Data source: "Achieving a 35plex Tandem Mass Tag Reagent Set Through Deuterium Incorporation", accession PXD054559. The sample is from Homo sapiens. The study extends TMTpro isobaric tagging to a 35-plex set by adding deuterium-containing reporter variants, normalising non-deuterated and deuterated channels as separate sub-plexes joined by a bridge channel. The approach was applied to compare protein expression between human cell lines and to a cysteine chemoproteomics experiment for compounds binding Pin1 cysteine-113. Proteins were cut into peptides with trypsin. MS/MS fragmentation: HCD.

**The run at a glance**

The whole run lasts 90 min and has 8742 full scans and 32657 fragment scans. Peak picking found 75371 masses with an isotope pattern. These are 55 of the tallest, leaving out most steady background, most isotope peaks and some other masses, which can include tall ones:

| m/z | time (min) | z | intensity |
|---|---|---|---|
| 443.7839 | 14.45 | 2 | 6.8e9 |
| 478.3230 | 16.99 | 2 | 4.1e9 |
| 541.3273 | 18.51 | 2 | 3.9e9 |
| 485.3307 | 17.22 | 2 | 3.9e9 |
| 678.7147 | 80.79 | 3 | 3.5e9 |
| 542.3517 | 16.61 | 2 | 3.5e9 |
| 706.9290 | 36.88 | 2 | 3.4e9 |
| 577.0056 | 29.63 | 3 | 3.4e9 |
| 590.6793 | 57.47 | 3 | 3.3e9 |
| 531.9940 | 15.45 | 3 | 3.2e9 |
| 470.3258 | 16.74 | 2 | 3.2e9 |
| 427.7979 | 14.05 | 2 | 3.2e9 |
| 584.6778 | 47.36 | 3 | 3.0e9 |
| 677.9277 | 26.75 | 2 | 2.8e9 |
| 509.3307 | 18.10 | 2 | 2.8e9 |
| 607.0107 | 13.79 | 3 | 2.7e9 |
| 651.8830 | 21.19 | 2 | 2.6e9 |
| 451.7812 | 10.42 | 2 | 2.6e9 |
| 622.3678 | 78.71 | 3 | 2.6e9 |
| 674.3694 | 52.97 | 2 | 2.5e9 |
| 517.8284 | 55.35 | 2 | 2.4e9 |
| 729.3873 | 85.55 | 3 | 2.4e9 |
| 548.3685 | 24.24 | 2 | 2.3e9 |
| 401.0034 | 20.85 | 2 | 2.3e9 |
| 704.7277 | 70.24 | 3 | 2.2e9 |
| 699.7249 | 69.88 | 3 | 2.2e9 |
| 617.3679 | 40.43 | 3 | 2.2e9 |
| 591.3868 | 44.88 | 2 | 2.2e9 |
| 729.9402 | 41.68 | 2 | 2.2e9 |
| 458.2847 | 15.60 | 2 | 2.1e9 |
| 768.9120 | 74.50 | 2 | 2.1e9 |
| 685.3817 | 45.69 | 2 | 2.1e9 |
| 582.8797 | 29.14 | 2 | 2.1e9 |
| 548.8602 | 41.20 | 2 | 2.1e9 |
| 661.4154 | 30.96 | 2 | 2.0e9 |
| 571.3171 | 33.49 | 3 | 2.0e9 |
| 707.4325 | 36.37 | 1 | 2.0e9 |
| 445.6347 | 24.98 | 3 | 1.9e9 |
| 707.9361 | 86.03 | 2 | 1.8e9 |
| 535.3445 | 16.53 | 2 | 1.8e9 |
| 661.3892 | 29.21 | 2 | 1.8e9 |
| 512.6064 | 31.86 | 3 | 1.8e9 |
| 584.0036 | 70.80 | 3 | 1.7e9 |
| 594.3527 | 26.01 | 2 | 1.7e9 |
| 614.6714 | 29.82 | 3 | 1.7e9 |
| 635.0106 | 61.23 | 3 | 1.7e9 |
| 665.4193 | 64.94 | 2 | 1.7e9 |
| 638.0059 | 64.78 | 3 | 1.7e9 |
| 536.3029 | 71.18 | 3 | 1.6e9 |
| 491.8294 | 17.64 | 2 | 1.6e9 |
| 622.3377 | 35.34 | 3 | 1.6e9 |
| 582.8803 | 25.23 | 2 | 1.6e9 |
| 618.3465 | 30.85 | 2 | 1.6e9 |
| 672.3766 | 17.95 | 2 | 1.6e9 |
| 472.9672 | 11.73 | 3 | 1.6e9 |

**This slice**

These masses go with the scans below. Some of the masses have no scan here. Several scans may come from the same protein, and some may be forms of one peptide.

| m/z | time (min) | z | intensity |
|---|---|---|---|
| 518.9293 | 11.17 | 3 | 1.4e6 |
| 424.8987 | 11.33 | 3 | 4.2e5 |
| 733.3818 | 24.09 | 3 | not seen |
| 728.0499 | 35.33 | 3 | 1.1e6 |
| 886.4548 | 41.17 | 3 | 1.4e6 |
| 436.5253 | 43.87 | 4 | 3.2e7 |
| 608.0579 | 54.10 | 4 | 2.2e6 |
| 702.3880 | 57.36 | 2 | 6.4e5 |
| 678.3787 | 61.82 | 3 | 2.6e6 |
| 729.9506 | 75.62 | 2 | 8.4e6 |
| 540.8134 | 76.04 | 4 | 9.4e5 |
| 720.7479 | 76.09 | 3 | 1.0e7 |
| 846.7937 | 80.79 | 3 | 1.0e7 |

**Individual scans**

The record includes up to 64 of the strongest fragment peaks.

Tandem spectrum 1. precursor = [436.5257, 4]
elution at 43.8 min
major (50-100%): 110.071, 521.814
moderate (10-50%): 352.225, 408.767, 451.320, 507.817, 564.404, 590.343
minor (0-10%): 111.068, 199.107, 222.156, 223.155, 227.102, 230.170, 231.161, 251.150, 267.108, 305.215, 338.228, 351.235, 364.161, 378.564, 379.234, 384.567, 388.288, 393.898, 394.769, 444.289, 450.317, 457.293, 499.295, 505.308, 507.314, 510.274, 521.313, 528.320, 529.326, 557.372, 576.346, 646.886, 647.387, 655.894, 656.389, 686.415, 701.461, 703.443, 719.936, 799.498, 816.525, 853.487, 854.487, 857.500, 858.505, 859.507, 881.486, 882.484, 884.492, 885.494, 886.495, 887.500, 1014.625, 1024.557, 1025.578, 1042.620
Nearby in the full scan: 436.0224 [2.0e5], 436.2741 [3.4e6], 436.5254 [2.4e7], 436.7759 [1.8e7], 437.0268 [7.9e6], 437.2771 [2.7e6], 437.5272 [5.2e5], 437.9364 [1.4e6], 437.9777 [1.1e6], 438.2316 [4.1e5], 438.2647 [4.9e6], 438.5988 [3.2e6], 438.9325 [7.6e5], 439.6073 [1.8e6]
Likeliest peptide: (tmtpro)-RLELPEHLK(tmtpro)
Assignment confidence: secure, 99%
Also possible: none close
Source protein: Riboflavin kinase (RFK, Q969G6)
Peak annotations: 110.071 [Imm-H], 199.107 [internal PE-28], 223.155 [internal HL-28], 227.102 [internal PE], 231.161 [b(1)(2+)], 251.150 [internal HL], 267.108 [internal EH], 305.215 [tag ion], 351.235 [y(3)(2+)], 352.225 [b(3)(2+)], 364.161 [internal PEH], 393.898 [b(7)(3+)], 408.767 [b(4)(2+)], 451.320 [y(1)], 457.293 [b(5)(2+)], 521.814 [b(6)(2+)], 557.372 [b(2)-17], 564.404 [y(2)], 576.346 [y(7)-18(2+)], 590.343 [b(7)(2+)], 646.886 [b(8)(2+)], 647.387 [b(8)(2+) iso1], 686.415 [b(3)-17], 701.461 [y(3)], 703.443 [b(3)], 799.498 [b(4)-17], 816.525 [b(4)], 1014.625 [a(6)], 1042.620 [b(6)]

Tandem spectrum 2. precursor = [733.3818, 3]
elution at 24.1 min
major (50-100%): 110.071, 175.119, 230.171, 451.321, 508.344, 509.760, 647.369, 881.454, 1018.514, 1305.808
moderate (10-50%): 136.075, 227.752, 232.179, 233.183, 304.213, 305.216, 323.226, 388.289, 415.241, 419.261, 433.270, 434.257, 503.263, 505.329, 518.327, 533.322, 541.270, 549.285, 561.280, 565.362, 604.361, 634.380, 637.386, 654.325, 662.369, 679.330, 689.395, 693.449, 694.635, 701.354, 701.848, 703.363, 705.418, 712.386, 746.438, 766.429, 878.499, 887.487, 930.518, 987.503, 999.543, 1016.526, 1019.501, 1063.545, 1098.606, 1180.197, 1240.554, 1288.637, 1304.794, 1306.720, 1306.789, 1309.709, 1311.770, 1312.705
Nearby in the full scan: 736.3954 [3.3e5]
Likeliest peptide: (tmtpro)-NVEVTM(ox)SVHDEEGK(tmtpro)
Assignment confidence: secure, 99%
Also possible: none close
Source protein: Dedicator of cytokinesis protein 5 (DOCK5, Q9H7D0)
Peak annotations: 110.071 [Imm-H], 305.216 [tag ion], 419.261 [b(1)], 451.321 [y(1)], 508.344 [y(2)], 509.760 [y(6)(2+)], 518.327 [b(2)], 637.386 [y(3)], 647.369 [b(3)], 746.438 [b(4)], 766.429 [y(4)], 881.454 [y(5)], 930.518 [b(6)-64], 1018.514 [y(6)], 1063.545 [b(7)-18]

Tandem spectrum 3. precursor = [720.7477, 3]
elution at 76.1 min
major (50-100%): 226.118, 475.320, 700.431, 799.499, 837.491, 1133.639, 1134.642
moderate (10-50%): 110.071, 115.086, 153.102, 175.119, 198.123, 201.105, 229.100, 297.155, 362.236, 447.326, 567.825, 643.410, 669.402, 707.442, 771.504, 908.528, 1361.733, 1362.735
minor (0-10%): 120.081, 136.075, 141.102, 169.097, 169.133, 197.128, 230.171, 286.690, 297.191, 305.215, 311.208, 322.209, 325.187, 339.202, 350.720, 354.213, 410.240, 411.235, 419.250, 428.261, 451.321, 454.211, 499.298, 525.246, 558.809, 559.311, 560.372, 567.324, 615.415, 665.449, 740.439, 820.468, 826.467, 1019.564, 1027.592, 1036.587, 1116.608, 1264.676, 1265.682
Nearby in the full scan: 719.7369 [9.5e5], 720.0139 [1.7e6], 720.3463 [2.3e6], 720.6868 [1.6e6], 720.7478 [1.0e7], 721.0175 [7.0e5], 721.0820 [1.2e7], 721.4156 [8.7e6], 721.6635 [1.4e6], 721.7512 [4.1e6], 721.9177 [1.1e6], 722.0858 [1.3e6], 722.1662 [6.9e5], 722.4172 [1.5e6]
Likeliest peptide: (tmtpro)-GIPAGVPMPQAPAGLAGPVR
Assignment confidence: secure, 99%
Also possible: none close
Source protein: Small nuclear ribonucleoprotein-associated proteins B and B' (SNRPB, P14678)
Peak annotations: 141.102 [internal PA-28], 169.097 [internal PA], 169.133 [internal VP-28], 175.119 [y(1)], 197.128 [internal VP], 198.123 [internal PQ-28], 201.105 [internal PM-28], 226.118 [internal PQ], 229.100 [internal PM], 297.155 [internal PQA], 305.215 [tag ion], 325.187 [internal PAGV], 339.202 [internal IPAG], 354.213 [y(3)-17], 362.236 [b(1)], 410.240 [internal PAGLA], 411.235 [y(4)-17], 419.250 [y(9)(2+)], 428.261 [y(4)], 447.326 [a(2)], 454.211 [internal PMPQ], 475.320 [b(2)], 499.298 [y(5)], 525.246 [internal PMPQA], 558.809 [y(12)-17(2+)], 559.311 [y(12)-17(2+) iso1], 567.324 [y(12)(2+)], 567.825 [y(12)(2+) iso1], 615.415 [a(4)], 643.410 [b(4)], 669.402 [y(7)], 700.431 [b(5)], 740.439 [y(8)], 771.504 [a(6)], 799.499 [b(6)], 820.468 [y(9)-17], 837.491 [y(9)], 908.528 [y(10)], 1019.564 [y(11)-17], 1027.592 [b(8)], 1036.587 [y(11)], 1116.608 [y(12)-17], 1133.639 [y(12)], 1134.642 [y(12) iso1], 1264.676 [y(13)], 1361.733 [y(14)]

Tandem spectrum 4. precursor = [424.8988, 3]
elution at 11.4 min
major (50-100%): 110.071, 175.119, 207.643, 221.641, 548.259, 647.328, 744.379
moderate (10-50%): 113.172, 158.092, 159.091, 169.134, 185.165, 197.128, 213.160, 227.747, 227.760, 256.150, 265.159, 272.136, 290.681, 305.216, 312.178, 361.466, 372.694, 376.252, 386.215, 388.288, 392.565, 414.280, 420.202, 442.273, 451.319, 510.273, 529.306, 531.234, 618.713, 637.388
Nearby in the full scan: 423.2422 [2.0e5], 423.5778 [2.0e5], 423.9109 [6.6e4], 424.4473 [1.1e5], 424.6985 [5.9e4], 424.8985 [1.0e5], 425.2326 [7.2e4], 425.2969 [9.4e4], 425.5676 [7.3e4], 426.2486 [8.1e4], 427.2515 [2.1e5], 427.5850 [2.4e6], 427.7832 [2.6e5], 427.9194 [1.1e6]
Likeliest peptide: (tmtpro)-HSPVQMNR
Assignment confidence: secure, 99%
Also possible: none close
Source protein: F-BAR domain only protein 2 (FCHO2, Q0JRZ9)
Peak annotations: 110.071 [Imm-H], 158.092 [y(1)-17], 169.134 [internal PV-28], 175.119 [y(1)], 197.128 [internal PV], 221.641 [b(1)(2+)], 256.150 [b(2)-18(2+)], 265.159 [b(2)(2+)], 272.136 [y(2)-17], 305.216 [tag ion], 372.694 [y(6)(2+)], 414.280 [a(1)], 420.202 [y(3)], 442.273 [b(1)], 529.306 [b(2)], 531.234 [y(4)-17], 548.259 [y(4)], 647.328 [y(5)], 744.379 [y(6)]

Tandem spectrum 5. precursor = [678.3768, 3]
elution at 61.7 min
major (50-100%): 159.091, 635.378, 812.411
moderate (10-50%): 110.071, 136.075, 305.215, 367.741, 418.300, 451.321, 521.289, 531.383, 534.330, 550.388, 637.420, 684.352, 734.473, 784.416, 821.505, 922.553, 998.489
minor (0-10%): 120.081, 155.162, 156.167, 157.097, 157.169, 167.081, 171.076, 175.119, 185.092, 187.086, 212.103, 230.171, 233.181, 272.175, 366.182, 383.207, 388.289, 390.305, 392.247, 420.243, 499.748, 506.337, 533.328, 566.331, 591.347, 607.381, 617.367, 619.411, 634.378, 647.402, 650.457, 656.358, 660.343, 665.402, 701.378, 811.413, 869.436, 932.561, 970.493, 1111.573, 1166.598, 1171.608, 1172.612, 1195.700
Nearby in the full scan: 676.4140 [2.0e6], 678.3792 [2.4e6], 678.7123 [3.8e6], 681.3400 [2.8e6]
Likeliest peptide: (tmtpro)-SEYQWITSPSVK(tmtpro)
Assignment confidence: secure, 99%
Also possible: none close
Source protein: Centrosomal protein of 78 kDa (CEP78, Q5JTW2)
Peak annotations: 136.075 [Imm-Y], 157.097 [internal SP-28], 159.091 [Imm-W], 167.081 [internal SP-18], 185.092 [internal SP], 305.215 [tag ion], 367.741 [y(4)(2+)], 392.247 [b(1)], 451.321 [y(1)], 521.289 [b(2)], 550.388 [y(2)], 619.411 [y(3)-18], 637.420 [y(3)], 656.358 [a(3)], 684.352 [b(3)], 734.473 [y(4)], 784.416 [a(4)], 812.411 [b(4)], 821.505 [y(5)], 922.553 [y(6)], 970.493 [a(5)], 998.489 [b(5)], 1111.573 [b(6)]

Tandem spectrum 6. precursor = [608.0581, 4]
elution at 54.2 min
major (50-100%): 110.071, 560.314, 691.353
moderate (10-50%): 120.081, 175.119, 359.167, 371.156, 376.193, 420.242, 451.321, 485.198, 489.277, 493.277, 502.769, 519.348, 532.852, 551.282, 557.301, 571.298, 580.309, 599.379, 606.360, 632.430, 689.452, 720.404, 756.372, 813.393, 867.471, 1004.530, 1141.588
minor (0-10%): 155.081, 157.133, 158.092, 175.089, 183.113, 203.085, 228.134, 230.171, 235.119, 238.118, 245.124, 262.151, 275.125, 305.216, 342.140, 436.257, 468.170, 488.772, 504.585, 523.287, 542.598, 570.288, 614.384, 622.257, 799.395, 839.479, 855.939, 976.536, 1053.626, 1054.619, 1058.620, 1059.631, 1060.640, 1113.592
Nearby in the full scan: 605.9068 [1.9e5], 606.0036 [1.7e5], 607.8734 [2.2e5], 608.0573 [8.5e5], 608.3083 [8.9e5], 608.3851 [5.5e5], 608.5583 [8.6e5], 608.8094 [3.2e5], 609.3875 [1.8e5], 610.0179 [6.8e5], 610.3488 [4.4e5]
Likeliest peptide: (tmtpro)-MGINFHHPGTDNIMALNSR
Assignment confidence: secure, 99%
Also possible: none close
Source protein: Isoform 2 of Cytoplasmic polyadenylation element-binding protein 3 (CPEB3, Q8NE35-2)
Peak annotations: 110.071 [Imm-H], 120.081 [Imm-F], 155.081 [internal PG], 158.092 [y(1)-17], 175.089 [internal MA-28], 175.119 [y(1)], 203.085 [internal MA], 228.134 [internal IN], 235.119 [internal HP], 245.124 [y(2)-17], 262.151 [y(2)], 275.125 [internal HH], 305.216 [tag ion], 359.167 [y(3)-17], 371.156 [internal PGTD], 376.193 [y(3)], 436.257 [b(1)], 485.198 [internal PGTDN], 489.277 [y(4)], 493.277 [b(2)], 502.769 [b(6)(2+)], 504.585 [b(11)(3+)], 542.598 [b(12)(3+)], 560.314 [y(5)], 571.298 [b(7)(2+)], 606.360 [b(3)], 691.353 [y(6)], 720.404 [b(4)], 756.372 [b(11)(2+)], 813.393 [b(12)(2+)], 839.479 [a(5)], 867.471 [b(5)], 976.536 [a(6)], 1004.530 [b(6)], 1113.592 [a(7)], 1141.588 [b(7)]

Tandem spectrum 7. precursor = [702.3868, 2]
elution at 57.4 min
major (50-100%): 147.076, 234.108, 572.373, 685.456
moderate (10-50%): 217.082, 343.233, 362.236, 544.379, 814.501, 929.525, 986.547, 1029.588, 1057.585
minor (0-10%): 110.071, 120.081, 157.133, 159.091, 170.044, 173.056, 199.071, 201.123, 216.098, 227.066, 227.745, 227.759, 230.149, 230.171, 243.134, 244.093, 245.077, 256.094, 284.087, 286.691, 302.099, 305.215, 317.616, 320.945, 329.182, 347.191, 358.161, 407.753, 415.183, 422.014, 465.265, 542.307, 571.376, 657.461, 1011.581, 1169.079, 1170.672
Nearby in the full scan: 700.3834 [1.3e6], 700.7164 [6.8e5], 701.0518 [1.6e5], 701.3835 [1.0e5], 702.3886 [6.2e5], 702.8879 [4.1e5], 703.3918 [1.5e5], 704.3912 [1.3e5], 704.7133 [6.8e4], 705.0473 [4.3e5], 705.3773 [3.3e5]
Likeliest peptide: (tmtpro)-GPLLEDGALSQ
Assignment confidence: secure, 99%
Also possible: none close
Source protein: Protein FAM98A (FAM98A, Q8NCA5)
Peak annotations: 147.076 [y(1)], 173.056 [internal DG], 201.123 [internal LS], 216.098 [y(2)-18], 217.082 [y(2)-17], 227.066 [internal ED-18], 234.108 [y(2)], 243.134 [internal LE], 244.093 [internal DGA], 245.077 [internal ED], 284.087 [internal EDG-18], 302.099 [internal EDG], 305.215 [tag ion], 329.182 [y(3)-18], 347.191 [y(3)], 358.161 [internal LED], 362.236 [b(1)], 415.183 [internal LEDG], 544.379 [a(3)], 572.373 [b(3)], 657.461 [a(4)], 685.456 [b(4)], 814.501 [b(5)], 929.525 [b(6)], 986.547 [b(7)], 1029.588 [a(8)], 1057.585 [b(8)], 1170.672 [b(9)]

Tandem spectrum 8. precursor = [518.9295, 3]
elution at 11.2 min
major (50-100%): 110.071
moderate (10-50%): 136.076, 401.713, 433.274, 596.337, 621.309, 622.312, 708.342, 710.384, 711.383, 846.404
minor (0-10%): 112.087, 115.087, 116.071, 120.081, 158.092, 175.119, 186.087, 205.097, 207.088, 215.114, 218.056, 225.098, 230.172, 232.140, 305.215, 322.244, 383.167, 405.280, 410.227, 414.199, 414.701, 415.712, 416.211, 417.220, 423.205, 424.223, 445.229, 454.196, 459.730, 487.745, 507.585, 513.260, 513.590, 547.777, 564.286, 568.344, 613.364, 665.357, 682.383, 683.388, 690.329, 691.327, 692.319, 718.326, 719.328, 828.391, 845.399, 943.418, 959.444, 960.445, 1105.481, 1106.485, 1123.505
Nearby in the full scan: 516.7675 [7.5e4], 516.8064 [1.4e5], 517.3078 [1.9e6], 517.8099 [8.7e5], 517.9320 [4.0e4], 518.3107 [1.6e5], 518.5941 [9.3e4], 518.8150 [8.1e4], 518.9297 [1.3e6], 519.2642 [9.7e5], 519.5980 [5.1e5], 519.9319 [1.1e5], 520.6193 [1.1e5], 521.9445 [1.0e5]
Likeliest peptide: (tmtpro)-QYNHSGFGQGR
Assignment confidence: secure, 99%
Also possible: none close
Source protein: Protein FAM98A (FAM98A, Q8NCA5)
Peak annotations: 110.071 [Imm-H], 112.087 [Imm-R-17], 120.081 [Imm-F], 136.076 [Imm-Y], 158.092 [y(1)-17], 175.119 [y(1)], 186.087 [internal GQ], 205.097 [internal GF], 207.088 [internal HS-18], 215.114 [y(2)-17], 225.098 [internal HS], 232.140 [y(2)], 305.215 [tag ion], 405.280 [a(1)], 414.199 [y(8)-18(2+)], 415.712 [b(4)-17(2+)], 417.220 [y(4)], 423.205 [y(8)(2+)], 424.223 [b(4)(2+)], 433.274 [b(1)], 513.260 [prec-17(3+)], 564.286 [y(5)], 568.344 [a(2)], 596.337 [b(2)], 621.309 [y(6)], 682.383 [a(3)], 690.329 [y(7)-18], 708.342 [y(7)], 710.384 [b(3)], 845.399 [y(8)], 959.444 [y(9)], 1105.481 [y(10)-17]

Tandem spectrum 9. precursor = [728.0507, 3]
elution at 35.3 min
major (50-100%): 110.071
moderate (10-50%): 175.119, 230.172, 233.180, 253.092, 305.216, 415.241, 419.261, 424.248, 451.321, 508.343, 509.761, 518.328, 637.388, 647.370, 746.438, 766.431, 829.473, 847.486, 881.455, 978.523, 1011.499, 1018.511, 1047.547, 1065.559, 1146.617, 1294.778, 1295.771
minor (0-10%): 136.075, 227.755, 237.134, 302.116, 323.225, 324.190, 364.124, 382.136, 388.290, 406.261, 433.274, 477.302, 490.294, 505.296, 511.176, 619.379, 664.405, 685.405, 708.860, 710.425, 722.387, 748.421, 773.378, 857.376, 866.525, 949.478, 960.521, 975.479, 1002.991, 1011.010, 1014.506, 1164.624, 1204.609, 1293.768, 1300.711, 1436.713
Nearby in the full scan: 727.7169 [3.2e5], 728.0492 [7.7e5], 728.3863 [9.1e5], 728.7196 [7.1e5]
Relative to scan 2, this peptide measures about 15.99 Da lighter. The peaks in common include scan 2's b(4), y(1), y(2), y(3), y(4), y(5), y(6) and y(6)(2+).
Likeliest peptide: (tmtpro)-NVEVTMSVHDEEGK(tmtpro)
Assignment confidence: secure, 99%
Also possible: none close
Source protein: Dedicator of cytokinesis protein 5 (DOCK5, Q9H7D0)
Peak annotations: 110.071 [Imm-H], 237.134 [internal VH], 253.092 [internal HD], 305.216 [tag ion], 364.124 [internal HDE-18], 382.136 [internal HDE], 419.261 [b(1)], 451.321 [y(1)], 508.343 [y(2)], 509.761 [y(6)(2+)], 511.176 [internal HDEE], 518.328 [b(2)], 619.379 [a(3)], 637.388 [y(3)], 647.370 [b(3)], 708.860 [b(10)(2+)], 746.438 [b(4)], 748.421 [y(4)-18], 766.431 [y(4)], 773.378 [b(11)(2+)], 829.473 [b(5)-18], 847.486 [b(5)], 881.455 [y(5)], 960.521 [b(6)-18], 978.523 [b(6)], 1018.511 [y(6)], 1047.547 [b(7)-18], 1065.559 [b(7)], 1146.617 [b(8)-18], 1164.624 [b(8)], 1204.609 [y(8)], 1436.713 [y(10)]

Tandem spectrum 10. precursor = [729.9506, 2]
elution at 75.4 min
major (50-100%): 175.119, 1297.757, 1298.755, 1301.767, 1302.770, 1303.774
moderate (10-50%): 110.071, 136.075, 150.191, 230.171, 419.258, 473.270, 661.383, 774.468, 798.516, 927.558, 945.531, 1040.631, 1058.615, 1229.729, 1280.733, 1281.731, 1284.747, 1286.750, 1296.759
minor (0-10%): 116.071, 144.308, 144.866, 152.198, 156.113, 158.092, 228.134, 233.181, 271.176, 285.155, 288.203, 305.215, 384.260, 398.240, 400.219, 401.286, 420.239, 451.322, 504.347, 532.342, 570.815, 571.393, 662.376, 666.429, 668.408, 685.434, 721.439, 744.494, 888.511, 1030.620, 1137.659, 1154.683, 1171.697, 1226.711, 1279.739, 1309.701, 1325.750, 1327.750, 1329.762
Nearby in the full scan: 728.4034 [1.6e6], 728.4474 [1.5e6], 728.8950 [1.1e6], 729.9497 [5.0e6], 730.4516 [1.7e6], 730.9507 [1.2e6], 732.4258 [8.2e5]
Likeliest peptide: (tmtpro)-NLELNGLILR
Assignment confidence: secure, 99%
Also possible: none close
Source protein: Centrosomal protein of 78 kDa (CEP78, Q5JTW2)
Peak annotations: 158.092 [y(1)-17], 175.119 [y(1)], 271.176 [y(2)-17], 285.155 [internal LNG], 288.203 [y(2)], 305.215 [tag ion], 384.260 [y(3)-17], 398.240 [internal LNGL], 401.286 [y(3)], 419.258 [b(1)], 504.347 [a(2)], 532.342 [b(2)], 571.393 [y(5)], 661.383 [b(3)], 668.408 [y(6)-17], 685.434 [y(6)], 721.439 [prec-17(2+)], 774.468 [b(4)], 798.516 [y(7)], 888.511 [b(5)], 927.558 [y(8)], 945.531 [b(6)], 1030.620 [a(7)], 1058.615 [b(7)], 1154.683 [b(8)-17], 1171.697 [b(8)]

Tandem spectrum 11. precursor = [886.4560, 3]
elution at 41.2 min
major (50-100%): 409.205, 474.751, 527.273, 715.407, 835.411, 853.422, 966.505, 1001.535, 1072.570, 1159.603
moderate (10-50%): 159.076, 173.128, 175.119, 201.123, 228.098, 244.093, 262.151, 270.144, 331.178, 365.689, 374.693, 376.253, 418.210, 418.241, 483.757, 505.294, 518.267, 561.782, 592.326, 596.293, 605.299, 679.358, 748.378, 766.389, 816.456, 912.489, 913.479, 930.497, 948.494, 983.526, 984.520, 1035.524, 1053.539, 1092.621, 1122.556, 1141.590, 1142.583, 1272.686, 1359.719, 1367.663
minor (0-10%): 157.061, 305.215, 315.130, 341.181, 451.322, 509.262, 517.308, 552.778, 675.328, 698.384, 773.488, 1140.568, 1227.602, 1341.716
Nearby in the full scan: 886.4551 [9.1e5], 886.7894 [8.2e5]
Likeliest peptide: (tmtpro)-AESSSSISSSASLSAANTPTVGVSR
Assignment confidence: secure, 99%
Also possible: none close
Source protein: F-BAR domain only protein 2 (FCHO2, Q0JRZ9)
Peak annotations: 159.076 [internal SA], 173.128 [internal SI-28], 175.119 [y(1)], 201.123 [internal SI], 262.151 [y(2)], 305.215 [tag ion], 376.253 [b(1)], 418.241 [y(4)], 505.294 [b(2)], 517.308 [y(5)], 592.326 [b(3)], 679.358 [b(4)], 698.384 [y(7)-17], 715.407 [y(7)], 748.378 [b(5)-18], 766.389 [b(5)], 816.456 [y(8)], 835.411 [b(6)-18], 853.422 [b(6)], 912.489 [y(9)-18], 913.479 [y(9)-17], 930.497 [y(9)], 948.494 [b(7)-18], 966.505 [b(7)], 983.526 [y(10)-18], 984.520 [y(10)-18 iso1], 1001.535 [y(10)], 1035.524 [b(8)-18], 1053.539 [b(8)], 1072.570 [y(11)], 1122.556 [b(9)-18], 1140.568 [b(9)], 1141.590 [y(12)-18], 1142.583 [y(12)-17], 1159.603 [y(12)], 1227.602 [b(10)], 1272.686 [y(13)], 1341.716 [y(14)-18], 1359.719 [y(14)], 1367.663 [b(12)-18]

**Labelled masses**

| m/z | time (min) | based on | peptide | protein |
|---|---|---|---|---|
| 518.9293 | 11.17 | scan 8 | (tmtpro)-QYNHSGFGQGR | FAM98A |
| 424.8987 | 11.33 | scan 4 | (tmtpro)-HSPVQMNR | FCHO2 |
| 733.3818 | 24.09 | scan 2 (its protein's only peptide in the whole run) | (tmtpro)-NVEVTM(ox)SVHDEEGK(tmtpro) | DOCK5 (rests on one peptide) |
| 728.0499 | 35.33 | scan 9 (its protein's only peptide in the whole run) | (tmtpro)-NVEVTMSVHDEEGK(tmtpro) | DOCK5 (rests on one peptide) |
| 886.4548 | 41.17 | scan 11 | (tmtpro)-AESSSSISSSASLSAANTPTVGVSR | FCHO2 |
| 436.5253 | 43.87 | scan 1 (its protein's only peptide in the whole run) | (tmtpro)-RLELPEHLK(tmtpro) | RFK (rests on one peptide) |
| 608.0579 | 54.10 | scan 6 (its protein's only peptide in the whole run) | (tmtpro)-MGINFHHPGTDNIMALNSR | CPEB3 (rests on one peptide) |
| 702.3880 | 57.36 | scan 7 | (tmtpro)-GPLLEDGALSQ | FAM98A |
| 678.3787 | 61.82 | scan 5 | (tmtpro)-SEYQWITSPSVK(tmtpro) | CEP78 |
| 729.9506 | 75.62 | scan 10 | (tmtpro)-NLELNGLILR | CEP78 |
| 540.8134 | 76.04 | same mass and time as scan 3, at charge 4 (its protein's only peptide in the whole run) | (tmtpro)-GIPAGVPMPQAPAGLAGPVR | SNRPB (rests on one peptide) |
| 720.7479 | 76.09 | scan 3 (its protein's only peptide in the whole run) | (tmtpro)-GIPAGVPMPQAPAGLAGPVR | SNRPB (rests on one peptide) |
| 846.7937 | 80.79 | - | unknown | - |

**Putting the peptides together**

- Scans 4 and 11: 2 peptides of F-BAR domain only protein 2 (FCHO2, Q0JRZ9). These scans cover residues 393-400 and 506-530 of its 810 residues.
- Scans 5 and 10: 2 peptides of Centrosomal protein of 78 kDa (CEP78, Q5JTW2). These scans cover residues 124-133 and 318-329 of its 689 residues.
- Scans 7 and 8: 2 peptides of Protein FAM98A (FAM98A, Q8NCA5). These scans cover residues 21-31 and 504-514 of its 518 residues.